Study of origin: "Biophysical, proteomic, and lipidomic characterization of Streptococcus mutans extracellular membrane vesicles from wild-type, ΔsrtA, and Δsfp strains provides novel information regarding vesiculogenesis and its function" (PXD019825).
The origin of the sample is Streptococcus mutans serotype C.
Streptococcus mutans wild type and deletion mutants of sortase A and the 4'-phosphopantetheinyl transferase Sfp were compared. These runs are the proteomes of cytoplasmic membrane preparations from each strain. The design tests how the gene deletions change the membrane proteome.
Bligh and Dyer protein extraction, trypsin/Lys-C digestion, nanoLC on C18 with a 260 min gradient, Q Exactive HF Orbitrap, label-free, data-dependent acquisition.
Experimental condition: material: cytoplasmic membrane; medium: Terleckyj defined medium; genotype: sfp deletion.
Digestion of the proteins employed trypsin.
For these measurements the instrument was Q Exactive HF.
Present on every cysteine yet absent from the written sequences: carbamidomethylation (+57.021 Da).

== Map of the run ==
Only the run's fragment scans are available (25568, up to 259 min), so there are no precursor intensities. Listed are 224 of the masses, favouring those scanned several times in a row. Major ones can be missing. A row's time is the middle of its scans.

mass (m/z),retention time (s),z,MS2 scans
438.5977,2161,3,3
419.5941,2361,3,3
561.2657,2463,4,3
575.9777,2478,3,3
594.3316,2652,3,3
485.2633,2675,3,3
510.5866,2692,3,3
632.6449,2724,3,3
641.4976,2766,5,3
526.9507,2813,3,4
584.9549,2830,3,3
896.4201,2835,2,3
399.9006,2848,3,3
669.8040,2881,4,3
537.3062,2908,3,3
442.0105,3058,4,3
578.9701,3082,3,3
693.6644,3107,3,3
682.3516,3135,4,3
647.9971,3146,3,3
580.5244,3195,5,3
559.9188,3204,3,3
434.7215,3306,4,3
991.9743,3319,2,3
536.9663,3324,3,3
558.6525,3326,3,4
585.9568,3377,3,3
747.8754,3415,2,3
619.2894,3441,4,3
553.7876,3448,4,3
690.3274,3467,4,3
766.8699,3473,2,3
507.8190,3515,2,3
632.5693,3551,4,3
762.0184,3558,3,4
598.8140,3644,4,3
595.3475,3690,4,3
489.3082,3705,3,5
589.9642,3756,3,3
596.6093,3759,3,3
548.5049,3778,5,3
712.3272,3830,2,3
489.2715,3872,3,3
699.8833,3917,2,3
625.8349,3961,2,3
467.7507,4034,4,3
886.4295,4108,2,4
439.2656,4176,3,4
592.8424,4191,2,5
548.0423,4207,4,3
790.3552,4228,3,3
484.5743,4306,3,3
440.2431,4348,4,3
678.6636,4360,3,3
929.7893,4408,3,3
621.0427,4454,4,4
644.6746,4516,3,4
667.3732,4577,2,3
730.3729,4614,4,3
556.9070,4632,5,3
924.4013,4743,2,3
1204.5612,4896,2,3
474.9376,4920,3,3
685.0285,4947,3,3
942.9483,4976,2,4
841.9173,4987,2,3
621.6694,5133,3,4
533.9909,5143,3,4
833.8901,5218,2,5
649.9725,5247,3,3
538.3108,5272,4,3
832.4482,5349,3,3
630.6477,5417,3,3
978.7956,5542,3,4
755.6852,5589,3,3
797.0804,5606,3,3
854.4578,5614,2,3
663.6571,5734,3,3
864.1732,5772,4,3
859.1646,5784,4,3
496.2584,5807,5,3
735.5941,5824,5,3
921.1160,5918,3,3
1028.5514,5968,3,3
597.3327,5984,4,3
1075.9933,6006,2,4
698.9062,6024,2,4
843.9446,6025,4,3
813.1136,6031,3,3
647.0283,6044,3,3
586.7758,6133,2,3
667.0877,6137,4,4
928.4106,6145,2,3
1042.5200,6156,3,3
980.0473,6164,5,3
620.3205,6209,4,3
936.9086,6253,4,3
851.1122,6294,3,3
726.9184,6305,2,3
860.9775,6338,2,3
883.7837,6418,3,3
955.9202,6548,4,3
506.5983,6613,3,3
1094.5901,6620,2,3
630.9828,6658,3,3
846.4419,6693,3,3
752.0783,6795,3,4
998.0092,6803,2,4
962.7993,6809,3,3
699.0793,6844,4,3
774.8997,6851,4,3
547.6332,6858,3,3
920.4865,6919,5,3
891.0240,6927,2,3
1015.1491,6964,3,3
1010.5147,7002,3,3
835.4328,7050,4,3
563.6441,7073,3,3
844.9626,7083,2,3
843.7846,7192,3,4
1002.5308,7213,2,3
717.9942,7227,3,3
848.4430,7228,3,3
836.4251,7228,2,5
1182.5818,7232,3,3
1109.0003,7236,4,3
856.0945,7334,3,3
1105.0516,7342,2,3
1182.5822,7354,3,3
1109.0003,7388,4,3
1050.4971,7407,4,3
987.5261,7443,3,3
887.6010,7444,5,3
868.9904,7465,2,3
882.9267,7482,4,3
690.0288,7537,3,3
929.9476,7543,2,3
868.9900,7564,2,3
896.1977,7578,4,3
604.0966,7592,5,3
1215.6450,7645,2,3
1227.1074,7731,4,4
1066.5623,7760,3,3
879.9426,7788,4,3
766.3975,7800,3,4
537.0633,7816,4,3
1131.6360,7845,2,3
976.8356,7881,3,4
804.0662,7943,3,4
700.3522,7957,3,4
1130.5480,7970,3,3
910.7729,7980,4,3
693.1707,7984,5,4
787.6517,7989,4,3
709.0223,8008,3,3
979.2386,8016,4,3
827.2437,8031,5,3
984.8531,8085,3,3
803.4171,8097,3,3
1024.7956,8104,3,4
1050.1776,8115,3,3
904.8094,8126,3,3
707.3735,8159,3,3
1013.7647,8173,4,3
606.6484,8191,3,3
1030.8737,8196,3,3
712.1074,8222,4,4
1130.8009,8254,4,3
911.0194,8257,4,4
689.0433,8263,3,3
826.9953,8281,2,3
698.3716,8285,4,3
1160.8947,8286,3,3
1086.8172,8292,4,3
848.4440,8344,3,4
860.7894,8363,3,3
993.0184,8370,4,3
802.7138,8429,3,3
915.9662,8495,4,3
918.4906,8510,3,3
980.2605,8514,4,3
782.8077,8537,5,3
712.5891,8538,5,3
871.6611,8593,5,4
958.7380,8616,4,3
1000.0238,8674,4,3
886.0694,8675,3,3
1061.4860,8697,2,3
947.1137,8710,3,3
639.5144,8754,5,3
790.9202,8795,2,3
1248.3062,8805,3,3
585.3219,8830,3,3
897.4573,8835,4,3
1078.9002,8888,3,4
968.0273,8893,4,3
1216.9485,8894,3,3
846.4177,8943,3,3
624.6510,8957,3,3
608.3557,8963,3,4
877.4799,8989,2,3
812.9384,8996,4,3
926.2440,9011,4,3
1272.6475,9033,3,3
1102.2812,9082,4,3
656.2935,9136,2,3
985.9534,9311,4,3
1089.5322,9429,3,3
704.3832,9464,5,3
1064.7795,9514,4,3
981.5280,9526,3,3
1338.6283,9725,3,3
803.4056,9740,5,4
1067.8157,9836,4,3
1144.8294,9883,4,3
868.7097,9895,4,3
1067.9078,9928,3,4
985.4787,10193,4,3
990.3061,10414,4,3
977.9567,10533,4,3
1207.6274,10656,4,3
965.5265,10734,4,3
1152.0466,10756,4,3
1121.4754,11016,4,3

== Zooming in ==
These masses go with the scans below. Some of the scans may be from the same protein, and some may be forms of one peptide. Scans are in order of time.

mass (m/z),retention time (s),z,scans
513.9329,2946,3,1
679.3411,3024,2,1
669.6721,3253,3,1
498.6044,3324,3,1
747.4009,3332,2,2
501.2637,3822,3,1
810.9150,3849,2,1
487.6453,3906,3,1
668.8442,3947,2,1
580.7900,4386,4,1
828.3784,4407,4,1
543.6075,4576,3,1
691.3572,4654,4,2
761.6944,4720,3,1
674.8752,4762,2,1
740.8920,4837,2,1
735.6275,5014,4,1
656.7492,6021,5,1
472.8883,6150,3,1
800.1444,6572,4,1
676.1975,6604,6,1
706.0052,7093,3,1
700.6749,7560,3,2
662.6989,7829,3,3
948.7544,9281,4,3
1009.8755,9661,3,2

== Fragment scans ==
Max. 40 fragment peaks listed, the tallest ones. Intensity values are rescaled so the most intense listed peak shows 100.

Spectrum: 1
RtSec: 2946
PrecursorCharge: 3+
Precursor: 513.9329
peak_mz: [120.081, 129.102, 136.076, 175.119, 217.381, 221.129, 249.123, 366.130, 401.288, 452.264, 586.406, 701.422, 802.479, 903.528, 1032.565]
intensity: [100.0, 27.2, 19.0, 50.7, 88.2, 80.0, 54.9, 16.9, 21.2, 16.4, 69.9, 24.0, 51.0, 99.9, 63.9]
Ranked matches:
1. AGMTFETTDGKLIR (confidence 99%)
From: Elongation factor P (efp, Q8DSE7)
Identified fragments: imm. F (120.081), y8 (903.528), TF-CO internal (221.129), y5 (586.406), y9 (1032.565), TF internal (249.123), y7 (802.479), y1 (175.119), y6 (701.422), y3 (401.288), y8(2+) (452.264)

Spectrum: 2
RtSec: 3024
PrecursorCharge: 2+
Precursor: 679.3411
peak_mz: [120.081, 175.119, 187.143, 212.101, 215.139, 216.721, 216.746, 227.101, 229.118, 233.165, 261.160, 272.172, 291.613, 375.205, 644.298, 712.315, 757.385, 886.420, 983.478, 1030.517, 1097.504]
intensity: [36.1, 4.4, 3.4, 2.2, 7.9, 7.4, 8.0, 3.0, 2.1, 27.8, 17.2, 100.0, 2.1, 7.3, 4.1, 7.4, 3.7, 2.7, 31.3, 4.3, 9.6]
Ranked matches:
1. FLNPEIEQDPR (confidence 99%)
From: Dipeptidase (SMU_1303c, Q8DTN0)
Identified fragments: y2 (272.172), imm. F (120.081), y8 (983.478), a2 (233.165), b2 (261.160), PEIEQD internal (712.315), b3 (375.205), y1 (175.119), y5 (644.298), y6 (757.385), PE internal (227.101), y7 (886.420), NP internal (212.101)

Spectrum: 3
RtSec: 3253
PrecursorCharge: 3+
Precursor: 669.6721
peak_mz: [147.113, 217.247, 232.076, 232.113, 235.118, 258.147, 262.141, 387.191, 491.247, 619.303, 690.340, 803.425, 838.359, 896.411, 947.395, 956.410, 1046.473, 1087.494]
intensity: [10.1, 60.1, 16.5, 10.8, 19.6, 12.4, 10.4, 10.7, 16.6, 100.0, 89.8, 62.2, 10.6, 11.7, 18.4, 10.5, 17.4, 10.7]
Ranked matches:
1. EEKEQTVGGFVLAGASQEK (confidence 90%)
From: Co-chaperonin GroES (groES, A0AAX1K352)
Identified fragments: y6 (619.303), y7 (690.340), y8 (803.425), y4 (491.247), y2-H2O (258.147), b10-H2O (1087.494), b3 (387.191), y1 (147.113)

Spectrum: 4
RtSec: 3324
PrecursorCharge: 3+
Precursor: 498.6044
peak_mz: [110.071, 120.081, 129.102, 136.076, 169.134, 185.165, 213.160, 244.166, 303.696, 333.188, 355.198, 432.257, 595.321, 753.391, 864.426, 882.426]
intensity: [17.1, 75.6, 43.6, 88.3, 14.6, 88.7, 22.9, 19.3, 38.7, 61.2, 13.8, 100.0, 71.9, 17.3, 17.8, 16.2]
Ranked matches:
1. LVINTAEGTYVSRA (confidence 90%)
From: Elongation factor P (efp, Q8DSE7)
Identified fragments: y4 (432.257), a2 (185.165), imm. Y (136.076), y5 (595.321), y3 (333.188), b2 (213.160), y8-H2O (864.426), y7 (753.391), y8 (882.426)

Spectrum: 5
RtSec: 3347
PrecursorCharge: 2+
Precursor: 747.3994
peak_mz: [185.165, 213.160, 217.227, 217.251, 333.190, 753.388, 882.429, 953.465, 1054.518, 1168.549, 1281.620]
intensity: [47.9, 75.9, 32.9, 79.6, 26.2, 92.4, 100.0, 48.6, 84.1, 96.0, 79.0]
The same neutral mass as scan 4, at another charge and at about the same time. Recurring here: that scan's b2, y3, y7 and y8.
Ranked matches:
1. LVINTAEGTYVSRA (confidence 99%)
From: Elongation factor P (efp, Q8DSE7)
Identified fragments: y8 (882.429), y11 (1168.549), y7 (753.388), y10 (1054.518), y12 (1281.620), b2 (213.160), y9 (953.465), a2 (185.165), y3 (333.190)

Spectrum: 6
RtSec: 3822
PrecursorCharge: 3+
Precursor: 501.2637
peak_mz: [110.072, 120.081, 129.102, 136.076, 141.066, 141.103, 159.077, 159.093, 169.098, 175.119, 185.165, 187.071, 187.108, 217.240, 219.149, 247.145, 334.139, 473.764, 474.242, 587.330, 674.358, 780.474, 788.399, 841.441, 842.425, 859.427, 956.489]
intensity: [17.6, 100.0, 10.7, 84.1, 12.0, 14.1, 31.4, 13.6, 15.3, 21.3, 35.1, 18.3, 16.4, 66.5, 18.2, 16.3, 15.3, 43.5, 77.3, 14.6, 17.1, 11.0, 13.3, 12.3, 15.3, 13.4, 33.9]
Ranked matches:
1. GEFVIPANSLANNR (confidence 99%)
From: Dextranase (dexA, Q54443)
Identified fragments: imm. F (120.081), y4 (474.242), y9 (956.489), a2 (159.077), y1 (175.119), b2 (187.071), FV-CO internal (219.149), y6 (674.358), FV internal (247.145), PA internal (169.098), b3 (334.139), y5 (587.330), PA-CO internal (141.103), y7 (788.399)

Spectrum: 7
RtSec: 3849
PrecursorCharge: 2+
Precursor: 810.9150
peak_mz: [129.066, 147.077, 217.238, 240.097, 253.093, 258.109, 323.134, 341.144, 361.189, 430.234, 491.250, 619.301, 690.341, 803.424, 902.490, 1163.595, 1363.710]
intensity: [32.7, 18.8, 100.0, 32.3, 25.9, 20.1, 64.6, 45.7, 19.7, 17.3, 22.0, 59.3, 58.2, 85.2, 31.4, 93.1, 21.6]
Relative to scan 3, this peptide measures about 386.18 Da lighter. The peaks in common include scan 3's y4, y6, y7 and y8.
Ranked matches:
1. EQTVGGFVLAGASQEK (confidence 90%)
From: Co-chaperonin GroES (groES, A0AAX1K352)
Identified fragments: y12 (1163.595), y8 (803.424), y6 (619.301), y7 (690.341), b3-H2O (341.144), AG internal (129.066), b2-H2O (240.097), y9 (902.490), y4 (491.250), y14 (1363.710), b2 (258.109), VGGF internal (361.189)

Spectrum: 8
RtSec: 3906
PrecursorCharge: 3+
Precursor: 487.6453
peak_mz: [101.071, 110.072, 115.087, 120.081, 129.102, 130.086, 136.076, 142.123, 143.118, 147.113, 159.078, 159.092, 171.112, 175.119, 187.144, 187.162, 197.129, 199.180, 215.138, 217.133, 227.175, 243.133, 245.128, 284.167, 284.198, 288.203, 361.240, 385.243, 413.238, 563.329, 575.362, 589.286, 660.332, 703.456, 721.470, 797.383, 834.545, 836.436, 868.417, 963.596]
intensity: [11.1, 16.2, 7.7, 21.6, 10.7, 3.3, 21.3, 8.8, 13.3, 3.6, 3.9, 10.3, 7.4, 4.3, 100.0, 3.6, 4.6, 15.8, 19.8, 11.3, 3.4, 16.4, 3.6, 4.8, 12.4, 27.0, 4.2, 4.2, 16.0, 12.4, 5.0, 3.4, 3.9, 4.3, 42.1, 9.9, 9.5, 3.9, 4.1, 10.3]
Ranked matches:
1. TIGLIEIPVKLHK (confidence 99%)
From: Large ribosomal subunit protein bL9 (rplI, A0AAX1K1Y9)
Identified fragments: a2 (187.144), y6 (721.470), b2 (215.138), IE internal (243.133), imm. H (110.072), GLIE internal (413.238), LI-CO internal (199.180), IG-CO internal (143.118), IGL internal (284.198), y1-H2O (129.102), y8 (963.596), y7 (834.545), IG internal (171.112), PVKLH internal (575.362), y2 (284.167), b2-H2O (197.129), y6(2+) (361.240), b4 (385.243), y1 (147.113), LI internal (227.175), y1-NH3 (130.086)

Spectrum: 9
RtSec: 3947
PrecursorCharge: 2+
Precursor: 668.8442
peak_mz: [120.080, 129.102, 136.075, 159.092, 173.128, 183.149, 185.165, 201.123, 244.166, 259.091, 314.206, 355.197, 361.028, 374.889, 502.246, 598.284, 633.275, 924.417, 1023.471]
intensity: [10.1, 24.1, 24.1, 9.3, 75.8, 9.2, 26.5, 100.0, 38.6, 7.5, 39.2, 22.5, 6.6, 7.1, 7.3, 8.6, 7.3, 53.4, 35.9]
Ranked matches:
1. SLIVGAYMEEPK (confidence 90%)
From: Dextranase (dexA, Q54443)
Identified fragments: b2 (201.123), a2 (173.128), y8 (924.417), b3 (314.206), y2 (244.166), y9 (1023.471), imm. Y (136.075), y1-H2O (129.102), y3-H2O (355.197), EE internal (259.091), y4 (502.246)

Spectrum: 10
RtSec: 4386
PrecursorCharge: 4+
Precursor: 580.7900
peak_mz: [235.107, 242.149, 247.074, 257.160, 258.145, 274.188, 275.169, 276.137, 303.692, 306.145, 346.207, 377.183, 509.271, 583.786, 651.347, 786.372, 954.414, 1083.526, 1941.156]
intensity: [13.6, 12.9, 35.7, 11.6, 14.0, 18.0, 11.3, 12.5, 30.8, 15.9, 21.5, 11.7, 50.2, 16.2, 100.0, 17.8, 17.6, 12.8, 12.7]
Ranked matches:
1. MDLQANKEHVFQEVAAYAQK (confidence 90%)
From: Pyridoxal phosphate homeostasis protein (ylmE, Q8DVD8)
Identified fragments: y6 (651.347), y4 (509.271), b2 (247.074), y3 (346.207), b10(2+) (583.786), AAY internal (306.145), y2-NH3 (258.145), AY internal (235.107), LQ internal (242.149), AAYA internal (377.183), y2-H2O (257.160), y2 (275.169)

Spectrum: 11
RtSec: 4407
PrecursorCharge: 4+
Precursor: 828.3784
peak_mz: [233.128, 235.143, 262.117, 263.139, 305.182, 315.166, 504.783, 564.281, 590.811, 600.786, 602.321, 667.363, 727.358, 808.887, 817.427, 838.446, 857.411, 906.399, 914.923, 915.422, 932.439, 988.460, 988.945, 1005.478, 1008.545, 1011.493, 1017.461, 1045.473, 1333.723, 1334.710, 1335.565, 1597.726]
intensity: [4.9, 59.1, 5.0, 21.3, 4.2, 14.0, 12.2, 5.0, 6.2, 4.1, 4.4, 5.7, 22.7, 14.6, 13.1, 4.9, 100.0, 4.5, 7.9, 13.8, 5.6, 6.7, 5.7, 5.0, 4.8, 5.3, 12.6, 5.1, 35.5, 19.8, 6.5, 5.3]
Ranked matches:
1. YVLSNHYQDTNFDPYGSEGDRLSQTTFR (confidence 90%)
From: Dipeptidase (SMU_1303c, Q8DTN0)
Identified fragments: y15(2+) (857.411), a2 (235.143), y13(2+) (727.358), b2 (263.139), y14(2+) (808.887), LSN internal (315.166), y16(2+) 13C (915.422), y8(2+) (504.783), y16(2+) (914.923), y17(2+) (988.460), y10(2+) (590.811), y18(2+) (1045.473), NF internal (262.117), b8 (1005.478)

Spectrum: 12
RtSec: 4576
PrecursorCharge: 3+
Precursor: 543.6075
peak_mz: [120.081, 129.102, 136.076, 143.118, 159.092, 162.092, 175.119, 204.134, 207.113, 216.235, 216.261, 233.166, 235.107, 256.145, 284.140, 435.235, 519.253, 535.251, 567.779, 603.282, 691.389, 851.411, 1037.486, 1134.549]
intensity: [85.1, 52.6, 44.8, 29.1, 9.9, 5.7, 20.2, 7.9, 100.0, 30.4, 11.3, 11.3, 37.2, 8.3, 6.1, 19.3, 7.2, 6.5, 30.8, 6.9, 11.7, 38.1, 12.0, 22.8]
Ranked matches:
1. SFFIPWCQKPYR (confidence 99%)
From: Dipeptidase (SMU_1303c, Q8DTN0)
Identified fragments: a2 (207.113), imm. F (120.081), imm. Y (136.076), y6 (851.411), b2 (235.107), y8(2+) (567.779), y8 (1134.549), y1 (175.119), y3 (435.235), y7 (1037.486), y5 (691.389), imm. W (159.092), PW-CO internal (256.145), y7(2+) (519.253), PW internal (284.140)

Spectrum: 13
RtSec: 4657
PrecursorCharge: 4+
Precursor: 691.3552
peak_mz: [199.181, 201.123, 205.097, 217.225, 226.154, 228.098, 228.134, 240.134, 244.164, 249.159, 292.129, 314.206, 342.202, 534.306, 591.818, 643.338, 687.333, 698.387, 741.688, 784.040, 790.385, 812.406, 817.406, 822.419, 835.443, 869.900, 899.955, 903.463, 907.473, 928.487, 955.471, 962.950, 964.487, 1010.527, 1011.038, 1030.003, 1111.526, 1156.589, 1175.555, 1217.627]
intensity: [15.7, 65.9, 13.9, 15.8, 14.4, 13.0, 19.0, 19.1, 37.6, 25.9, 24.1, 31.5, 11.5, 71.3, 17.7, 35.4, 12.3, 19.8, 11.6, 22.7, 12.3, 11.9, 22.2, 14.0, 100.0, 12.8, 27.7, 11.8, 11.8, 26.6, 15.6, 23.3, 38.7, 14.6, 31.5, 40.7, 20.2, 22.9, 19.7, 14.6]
Ranked matches:
1. SLIVGAYMEEPKFDDNRVPLNGAAR (confidence 90%)
From: Dextranase (dexA, Q54443)
Identified fragments: b8 (835.443), y10(2+) (534.306), b2 (201.123), y18(2+) (1030.003), b9 (964.487), y17(3+) (643.338), b3 (314.206), y16(2+) (899.955), GAY internal (292.129), y21(3+) (784.040), y19(2+) (1111.526), y7 (698.387), y21(2+) (1175.555), LN internal (228.134), y11(2+) (591.818), y17-H2O(2+) (955.471), PK internal (226.154)

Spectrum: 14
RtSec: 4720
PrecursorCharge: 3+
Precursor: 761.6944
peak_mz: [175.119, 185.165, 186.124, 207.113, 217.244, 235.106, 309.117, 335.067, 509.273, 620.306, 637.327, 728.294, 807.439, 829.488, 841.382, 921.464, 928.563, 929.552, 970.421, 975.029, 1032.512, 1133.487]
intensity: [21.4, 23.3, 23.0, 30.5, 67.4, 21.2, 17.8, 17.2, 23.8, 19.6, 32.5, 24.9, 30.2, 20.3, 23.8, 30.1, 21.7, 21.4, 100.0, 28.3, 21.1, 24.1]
Ranked matches:
1. VDDNHFLEYTQNGLQTNFK (confidence 90%)
From: SRPBCC family protein (IGS65_007940, A0AAX1K1N2)
Identified fragments: b8 (970.421), y5 (637.327), y7 (807.439), y8 (921.464), b6 (728.294), b9 (1133.487), b7 (841.382), y4 (509.273), y9-NH3 (1032.512), y5-NH3 (620.306)

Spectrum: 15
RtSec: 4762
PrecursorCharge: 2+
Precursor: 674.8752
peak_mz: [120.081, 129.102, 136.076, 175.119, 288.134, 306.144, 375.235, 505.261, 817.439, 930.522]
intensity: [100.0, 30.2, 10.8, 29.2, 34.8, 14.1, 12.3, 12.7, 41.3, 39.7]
Ranked matches:
1. ASFLLAQLGTEAK (confidence 90%)
From: Gamma-glutamyl phosphate reductase (proA, Q8DVM9)
Identified fragments: imm. F (120.081), y8 (817.439), y9 (930.522), b3-H2O (288.134), y1-H2O (129.102), b3 (306.144), y5 (505.261)

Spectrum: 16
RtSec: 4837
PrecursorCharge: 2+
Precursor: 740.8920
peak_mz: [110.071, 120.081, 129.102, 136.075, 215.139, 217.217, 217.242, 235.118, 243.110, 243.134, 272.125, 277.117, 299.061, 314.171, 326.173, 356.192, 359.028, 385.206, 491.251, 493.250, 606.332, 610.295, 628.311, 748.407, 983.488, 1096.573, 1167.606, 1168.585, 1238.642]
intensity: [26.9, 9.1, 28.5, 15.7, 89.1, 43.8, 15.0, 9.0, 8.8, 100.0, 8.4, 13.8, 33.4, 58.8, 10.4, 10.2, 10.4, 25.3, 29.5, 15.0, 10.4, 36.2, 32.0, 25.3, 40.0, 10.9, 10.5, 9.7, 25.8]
Ranked matches:
1. LEAAINQIHPVEF (confidence 99%)
From: Gamma-glutamyl phosphate reductase (proA, Q8DVM9)
Identified fragments: b2 (243.134), a2 (215.139), b3 (314.171), y8 (983.488), y5-H2O (610.295), y5 (628.311), y4 (491.251), imm. H (110.071), y11 (1238.642), b4 (385.206), NQIH internal (493.250), y2-H2O (277.117), y9 (1096.573), y10 (1167.606), INQ internal (356.192), imm. F (120.081), HP internal (235.118), NQ internal (243.110), EAA internal (272.125)

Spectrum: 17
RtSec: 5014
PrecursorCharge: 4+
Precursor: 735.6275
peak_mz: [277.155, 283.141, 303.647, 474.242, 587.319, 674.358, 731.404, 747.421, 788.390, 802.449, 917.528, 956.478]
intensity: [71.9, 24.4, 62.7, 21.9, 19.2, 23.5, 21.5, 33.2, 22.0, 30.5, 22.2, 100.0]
Against scan 6, the neutral mass is about 1437.71 Da heavier. The peaks in common include scan 6's y4, y5, y6, y7 and y9.
Ranked matches:
1. YLLPNESYTTQKGEFVIPANSLANNR (confidence 60%)
From: Dextranase (dexA, Q54443), if the peptide is right
Identified fragments: y9 (956.478), b2 (277.155), PAN internal (283.141), y6 (674.358), y7 (788.390), y4 (474.242), y5 (587.319)

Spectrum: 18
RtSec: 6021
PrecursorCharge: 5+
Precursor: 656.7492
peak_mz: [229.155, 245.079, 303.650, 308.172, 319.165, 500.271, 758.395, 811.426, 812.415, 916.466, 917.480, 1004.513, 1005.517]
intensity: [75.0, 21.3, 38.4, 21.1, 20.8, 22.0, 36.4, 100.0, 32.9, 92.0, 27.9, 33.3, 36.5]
Ranked matches:
1. TLTGELVASSLAQGDTILIENHVGTPVKDDGK isolated at M+1 (confidence 60%)
From: Co-chaperonin GroES (groES, A0AAX1K352), if the peptide is right
Identified fragments: y15(2+) (811.426), y9 (916.466), y7 (758.395), y19(2+) (1004.513)

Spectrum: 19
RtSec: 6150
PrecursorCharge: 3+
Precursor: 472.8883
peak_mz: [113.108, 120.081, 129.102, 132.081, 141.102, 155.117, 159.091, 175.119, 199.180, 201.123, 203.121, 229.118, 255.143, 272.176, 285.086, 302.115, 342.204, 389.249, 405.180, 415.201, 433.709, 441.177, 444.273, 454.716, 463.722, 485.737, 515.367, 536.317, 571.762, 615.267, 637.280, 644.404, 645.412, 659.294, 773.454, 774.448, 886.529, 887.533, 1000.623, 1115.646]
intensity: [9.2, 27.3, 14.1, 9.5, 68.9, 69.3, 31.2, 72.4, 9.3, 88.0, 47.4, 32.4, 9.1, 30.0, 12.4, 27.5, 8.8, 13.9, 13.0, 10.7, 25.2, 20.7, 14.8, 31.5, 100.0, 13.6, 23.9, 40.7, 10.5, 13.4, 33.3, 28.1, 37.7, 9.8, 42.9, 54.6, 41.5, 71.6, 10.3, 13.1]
Ranked matches:
1. VTTDNFYWTNR (confidence 90%)
From: Dipeptidase (SMU_1303c, Q8DTN0)
Identified fragments: b2 (201.123), y1 (175.119), imm. W (159.091), imm. F (120.081), y10(2+) (659.294)

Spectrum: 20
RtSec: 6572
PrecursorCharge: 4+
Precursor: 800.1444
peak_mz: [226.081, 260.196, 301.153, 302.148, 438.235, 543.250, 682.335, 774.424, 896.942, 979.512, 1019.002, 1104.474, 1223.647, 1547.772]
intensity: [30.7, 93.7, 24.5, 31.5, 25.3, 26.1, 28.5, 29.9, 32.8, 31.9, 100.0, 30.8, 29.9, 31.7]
Ranked matches:
1. QDVIYNELWPFGTSALGNRPQESYGDLK (confidence 60%)
From: Dextranase (dexA, Q54443), if the peptide is right
Identified fragments: y19(2+) (1019.002), y2 (260.196), y17(2+) (896.942), y14 (1547.772), PFG internal (302.148), b2-H2O (226.081), y6 (682.335), NELW internal (543.250), b4-H2O (438.235)

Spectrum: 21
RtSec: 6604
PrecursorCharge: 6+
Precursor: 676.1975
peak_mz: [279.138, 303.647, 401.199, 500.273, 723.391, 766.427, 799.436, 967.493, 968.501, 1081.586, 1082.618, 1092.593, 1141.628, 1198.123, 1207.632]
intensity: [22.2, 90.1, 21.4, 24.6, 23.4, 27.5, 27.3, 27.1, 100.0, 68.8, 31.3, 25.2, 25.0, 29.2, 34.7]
Ranked matches:
1. TLTGELVASSLAQGDTILIENHVGTPVKDDGKDYLIIR (confidence 60%)
From: Co-chaperonin GroES (groES, A0AAX1K352), if the peptide is right
Identified fragments: y10 (1207.632), y13(2+) (766.427), y9 (1092.593), y20(2+) (1141.628)

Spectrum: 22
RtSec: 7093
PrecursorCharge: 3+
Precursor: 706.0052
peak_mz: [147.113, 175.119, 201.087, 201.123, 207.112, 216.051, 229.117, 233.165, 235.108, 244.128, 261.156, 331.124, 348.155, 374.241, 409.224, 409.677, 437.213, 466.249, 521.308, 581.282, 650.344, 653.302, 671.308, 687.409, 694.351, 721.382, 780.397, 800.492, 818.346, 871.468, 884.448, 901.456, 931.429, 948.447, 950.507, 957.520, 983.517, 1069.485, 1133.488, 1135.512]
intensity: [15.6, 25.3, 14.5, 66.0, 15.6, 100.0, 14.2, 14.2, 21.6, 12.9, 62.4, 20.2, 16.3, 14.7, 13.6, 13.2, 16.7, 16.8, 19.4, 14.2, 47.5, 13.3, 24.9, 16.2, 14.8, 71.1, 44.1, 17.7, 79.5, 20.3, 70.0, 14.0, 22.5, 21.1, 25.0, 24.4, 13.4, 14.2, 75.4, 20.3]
Ranked matches:
1. DIAHSFM[Oxidation]LSDVYAEFLNK (confidence 99%)
From: Dextranase (dexA, Q54443)
Identified fragments: b7 (818.346), b10 (1133.488), y6 (721.382), y7 (884.448), a2 (201.123), y2 (261.156), y5 (650.344), b6 (671.308), b8 (931.429), SF internal (235.108), y4 (521.308), b4 (437.213), M[Oxidation]LS internal (348.155), SF-CO internal (207.112), y1 (147.113), y3 (374.241), AE internal (201.087), b2 (229.117), b10-CH4SO (1069.485), y8 (983.517), b6-H2O (653.302), b7(2+) (409.677), y2-NH3 (244.128)

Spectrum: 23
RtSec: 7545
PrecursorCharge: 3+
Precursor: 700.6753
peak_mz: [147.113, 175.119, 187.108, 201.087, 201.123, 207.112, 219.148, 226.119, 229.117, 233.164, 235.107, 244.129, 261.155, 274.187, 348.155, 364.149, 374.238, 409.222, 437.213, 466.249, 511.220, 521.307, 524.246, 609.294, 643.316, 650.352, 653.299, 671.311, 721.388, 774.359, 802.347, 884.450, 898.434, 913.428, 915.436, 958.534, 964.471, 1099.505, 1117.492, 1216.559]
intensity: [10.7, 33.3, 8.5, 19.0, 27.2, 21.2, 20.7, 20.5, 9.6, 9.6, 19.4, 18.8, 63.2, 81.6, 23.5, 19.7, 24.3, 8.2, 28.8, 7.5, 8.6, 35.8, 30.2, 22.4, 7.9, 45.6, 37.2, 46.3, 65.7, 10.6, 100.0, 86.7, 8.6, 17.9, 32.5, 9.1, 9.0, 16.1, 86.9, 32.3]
Relative to scan 22, the neutral mass is about 15.99 Da lighter. Recurring here: scan 22's b6, y1, y2, y3, y4, y5, y6 and y7. Shifted by that mass: scan 22's b7 to 802.347, b8 to 915.436, b10 to 1117.492.
Ranked matches:
1. DIAHSFMLSDVYAEFLNK (confidence 99%)
From: Dextranase (dexA, Q54443)
Identified fragments: b7 (802.347), b10 (1117.492), y7 (884.450), y6 (721.388), y2 (261.155), b6 (671.311), y5 (650.352), b6-H2O (653.299), y4 (521.307), b8 (915.436), b11 (1216.559), b5 (524.246), b4 (437.213), a2 (201.123), y3 (374.238), AEF internal (348.155), SF-CO internal (207.112), YAE internal (364.149), SF internal (235.107), AE internal (201.087), y2-NH3 (244.129), y1 (147.113), a7 (774.359), b2 (229.117), YAEF internal (511.220), a6 (643.316)

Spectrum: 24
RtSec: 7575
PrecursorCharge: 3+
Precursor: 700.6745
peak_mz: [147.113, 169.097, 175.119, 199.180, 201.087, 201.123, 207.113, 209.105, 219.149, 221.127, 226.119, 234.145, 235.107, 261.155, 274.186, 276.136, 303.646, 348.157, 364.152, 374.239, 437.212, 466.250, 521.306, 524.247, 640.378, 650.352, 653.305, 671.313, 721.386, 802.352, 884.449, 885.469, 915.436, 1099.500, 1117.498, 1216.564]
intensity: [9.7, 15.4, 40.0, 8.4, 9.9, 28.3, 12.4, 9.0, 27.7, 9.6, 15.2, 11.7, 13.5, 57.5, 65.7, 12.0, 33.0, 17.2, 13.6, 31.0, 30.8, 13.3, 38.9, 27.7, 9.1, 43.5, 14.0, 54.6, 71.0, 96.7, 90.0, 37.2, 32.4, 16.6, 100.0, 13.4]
The same precursor as scan 23. Recurring here: scan 23's b11, y1, y2, y3, y4, y5, y6 and y7.
Ranked matches:
1. DIAHSFMLSDVYAEFLNK (confidence 99%)
From: Dextranase (dexA, Q54443)
Identified fragments: b10 (1117.498), b7 (802.352), y7 (884.449), y6 (721.386), y2 (261.155), b6 (671.313), y5 (650.352), y4 (521.306), b8 (915.436), y3 (374.239), b4 (437.212), a2 (201.123), b5 (524.247), AEF internal (348.157), b6-H2O (653.305), YAE internal (364.152), SF internal (235.107), b11 (1216.564), SF-CO internal (207.113), AE internal (201.087), y1 (147.113)

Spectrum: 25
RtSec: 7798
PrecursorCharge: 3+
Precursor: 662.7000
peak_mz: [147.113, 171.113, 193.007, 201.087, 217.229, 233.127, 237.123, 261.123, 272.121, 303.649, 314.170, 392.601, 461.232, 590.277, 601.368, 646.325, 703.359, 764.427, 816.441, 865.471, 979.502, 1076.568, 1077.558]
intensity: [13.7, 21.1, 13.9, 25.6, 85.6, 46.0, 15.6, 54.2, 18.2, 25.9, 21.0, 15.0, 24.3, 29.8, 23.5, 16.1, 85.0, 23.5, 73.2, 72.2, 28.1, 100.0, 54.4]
Ranked matches:
1. VAEALLAELPYILEENAK (confidence 90%)
From: Gamma-glutamyl phosphate reductase (proA, Q8DVM9)
Identified fragments: y9 (1076.568), y6 (703.359), y7 (816.441), PY internal (261.123), PY-CO internal (233.127), y5 (590.277), y8 (979.502), AE internal (201.087), y4 (461.232), b2 (171.113), EAL internal (314.170), AEA internal (272.121), y1 (147.113)

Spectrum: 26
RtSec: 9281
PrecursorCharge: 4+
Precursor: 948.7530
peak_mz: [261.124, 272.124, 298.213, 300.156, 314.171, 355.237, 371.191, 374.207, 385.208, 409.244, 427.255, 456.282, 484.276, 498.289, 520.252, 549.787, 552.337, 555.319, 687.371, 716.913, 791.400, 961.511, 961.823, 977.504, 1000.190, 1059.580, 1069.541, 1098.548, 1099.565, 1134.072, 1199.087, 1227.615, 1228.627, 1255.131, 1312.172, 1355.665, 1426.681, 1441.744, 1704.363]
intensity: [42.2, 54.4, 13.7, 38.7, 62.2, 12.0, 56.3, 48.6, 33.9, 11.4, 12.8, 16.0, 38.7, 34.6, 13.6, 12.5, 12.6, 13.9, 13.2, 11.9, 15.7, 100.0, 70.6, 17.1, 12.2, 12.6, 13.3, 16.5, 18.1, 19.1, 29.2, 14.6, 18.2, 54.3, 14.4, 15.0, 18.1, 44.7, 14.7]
Ranked matches:
1. VAEALLAELPYILEENAKDVALAQEHGISAIMVDR (confidence 90%)
From: Gamma-glutamyl phosphate reductase (proA, Q8DVM9)
Identified fragments: y9 (961.511), EAL internal (314.171), b4 (371.191), AEA internal (272.124), y23(2+) (1255.131), LPY internal (374.207), y26(2+) (1441.744), PY internal (261.124), b3 (300.156), b5 (484.276), AEAL internal (385.208), y21(2+) (1134.072), y11 13C (1228.627), a5 (456.282), y7 (791.400), y12 (1355.665), y11 (1227.615), ALL internal (298.213), y4 (520.252), y20(2+) (1069.541), EALL internal (427.255), y10(2+) (549.787)

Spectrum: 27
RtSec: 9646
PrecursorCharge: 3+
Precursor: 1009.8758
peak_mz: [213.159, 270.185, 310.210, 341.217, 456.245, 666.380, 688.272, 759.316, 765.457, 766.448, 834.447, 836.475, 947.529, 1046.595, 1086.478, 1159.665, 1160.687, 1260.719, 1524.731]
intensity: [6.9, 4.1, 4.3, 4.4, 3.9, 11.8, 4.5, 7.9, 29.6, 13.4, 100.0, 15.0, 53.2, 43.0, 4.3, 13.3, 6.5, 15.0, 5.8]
Ranked matches:
1. VLGADPLVASGIGEEDMLTLVLPYIQSAR (confidence 90%)
From: Dipeptidase (SMU_1303c, Q8DTN0)
Identified fragments: y7 (834.447), y8 (947.529), y9 (1046.595), b8 (765.457), b9 (836.475), y11 (1260.719), y10 (1159.665), b7 (666.380), b2 (213.159), b4 (341.217), PLV internal (310.210), b3 (270.185), b5 (456.245)

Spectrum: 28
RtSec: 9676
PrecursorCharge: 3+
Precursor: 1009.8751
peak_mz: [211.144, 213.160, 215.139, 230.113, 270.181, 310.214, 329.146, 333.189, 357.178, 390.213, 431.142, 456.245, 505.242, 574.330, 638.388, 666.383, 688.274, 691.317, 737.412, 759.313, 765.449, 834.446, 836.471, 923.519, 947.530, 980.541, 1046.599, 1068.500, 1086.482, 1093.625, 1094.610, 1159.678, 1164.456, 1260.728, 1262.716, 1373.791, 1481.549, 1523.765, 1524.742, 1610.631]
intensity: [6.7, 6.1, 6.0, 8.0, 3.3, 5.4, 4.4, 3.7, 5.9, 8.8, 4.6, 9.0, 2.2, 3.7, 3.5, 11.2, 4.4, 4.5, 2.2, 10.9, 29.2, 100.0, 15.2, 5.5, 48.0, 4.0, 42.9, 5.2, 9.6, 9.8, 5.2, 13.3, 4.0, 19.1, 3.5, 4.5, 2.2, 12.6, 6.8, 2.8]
The same precursor as scan 27. Recurring here: that scan's b5, b7, b8, y7, y8, y9, y10 and y11.
Ranked matches:
1. VLGADPLVASGIGEEDMLTLVLPYIQSAR (confidence 99%)
From: Dipeptidase (SMU_1303c, Q8DTN0)
Identified fragments: y7 (834.446), y8 (947.530), y9 (1046.599), b8 (765.449), y11 (1260.728), y10 (1159.678), b16 (1523.765), b7 (666.383), b12 (1093.625), b5 (456.245), PL internal (211.144), b2 (213.160), LT internal (215.139), LGAD internal (357.178), b10 (923.519), PLV internal (310.214), GEED internal (431.142), b11 (980.541), y5 (574.330), y3 (333.189), a7 (638.388), b3 (270.181)

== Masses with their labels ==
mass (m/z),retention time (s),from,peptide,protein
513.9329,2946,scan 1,AGMTFETTDGKLIR,efp
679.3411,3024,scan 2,FLNPEIEQDPR,Dipeptidase (Q8DTN0)
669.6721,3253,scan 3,EEKEQTVGGFVLAGASQEK,groES
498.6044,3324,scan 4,LVINTAEGTYVSRA,efp
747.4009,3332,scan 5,LVINTAEGTYVSRA,efp
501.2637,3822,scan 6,GEFVIPANSLANNR,dexA
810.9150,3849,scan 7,EQTVGGFVLAGASQEK,groES
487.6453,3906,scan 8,TIGLIEIPVKLHK,rplI
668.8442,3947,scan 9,SLIVGAYMEEPK,dexA
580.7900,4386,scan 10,MDLQANKEHVFQEVAAYAQK,ylmE
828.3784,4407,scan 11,YVLSNHYQDTNFDPYGSEGDRLSQTTFR,Dipeptidase (Q8DTN0)
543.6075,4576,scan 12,SFFIPWCQKPYR,Dipeptidase (Q8DTN0)
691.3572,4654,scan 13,SLIVGAYMEEPKFDDNRVPLNGAAR,dexA
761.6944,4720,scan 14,VDDNHFLEYTQNGLQTNFK,SRPBCC family protein (A0AAX1K1N2)
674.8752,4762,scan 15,ASFLLAQLGTEAK,proA
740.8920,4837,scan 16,LEAAINQIHPVEF,proA
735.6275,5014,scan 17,YLLPNESYTTQKGEFVIPANSLANNR (uncertain),"dexA, if the peptide is right"
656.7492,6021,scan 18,TLTGELVASSLAQGDTILIENHVGTPVKDDGK isolated at M+1 (uncertain),"groES, if the peptide is right"
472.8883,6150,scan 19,VTTDNFYWTNR,Dipeptidase (Q8DTN0)
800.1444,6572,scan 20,QDVIYNELWPFGTSALGNRPQESYGDLK (uncertain),"dexA, if the peptide is right"
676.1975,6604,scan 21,TLTGELVASSLAQGDTILIENHVGTPVKDDGKDYLIIR (uncertain),"groES, if the peptide is right"
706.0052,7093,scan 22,DIAHSFM[Oxidation]LSDVYAEFLNK,dexA
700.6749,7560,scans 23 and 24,DIAHSFMLSDVYAEFLNK,dexA
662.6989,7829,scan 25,VAEALLAELPYILEENAK,proA
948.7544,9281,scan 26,VAEALLAELPYILEENAKDVALAQEHGISAIMVDR,proA
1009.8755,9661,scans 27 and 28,VLGADPLVASGIGEEDMLTLVLPYIQSAR,Dipeptidase (Q8DTN0)

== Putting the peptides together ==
- Scans 1, 4 and 5: 2 peptides of Elongation factor P (efp, Q8DSE7). These scans cover residues 9-22 and 173-186 of its 186 residues.
- Scans 2, 11, 12, 19, 27 and 28: 5 peptides of Dipeptidase (SMU_1303c, Q8DTN0). These scans cover residues 104-132, 253-275, 284-311 and 371-381 of its 466 residues.
- Scans 3 and 7: 2 peptides of Co-chaperonin GroES (groES, A0AAX1K352). These scans cover residues 15-33 of its 95 residues. Scans 18 and 21 may belong here too.
- Scans 6, 9, 13, 22, 23 and 24: 4 peptides of Dextranase (dexA, Q54443). These scans cover residues 170-183, 402-419 and 487-511 of its 850 residues. Scans 17 and 20 may belong here too.
- Scans 15, 16, 25 and 26: 4 peptides of Gamma-glutamyl phosphate reductase (proA, Q8DVM9). These scans cover residues 14-26, 33-67 and 275-287 of its 416 residues.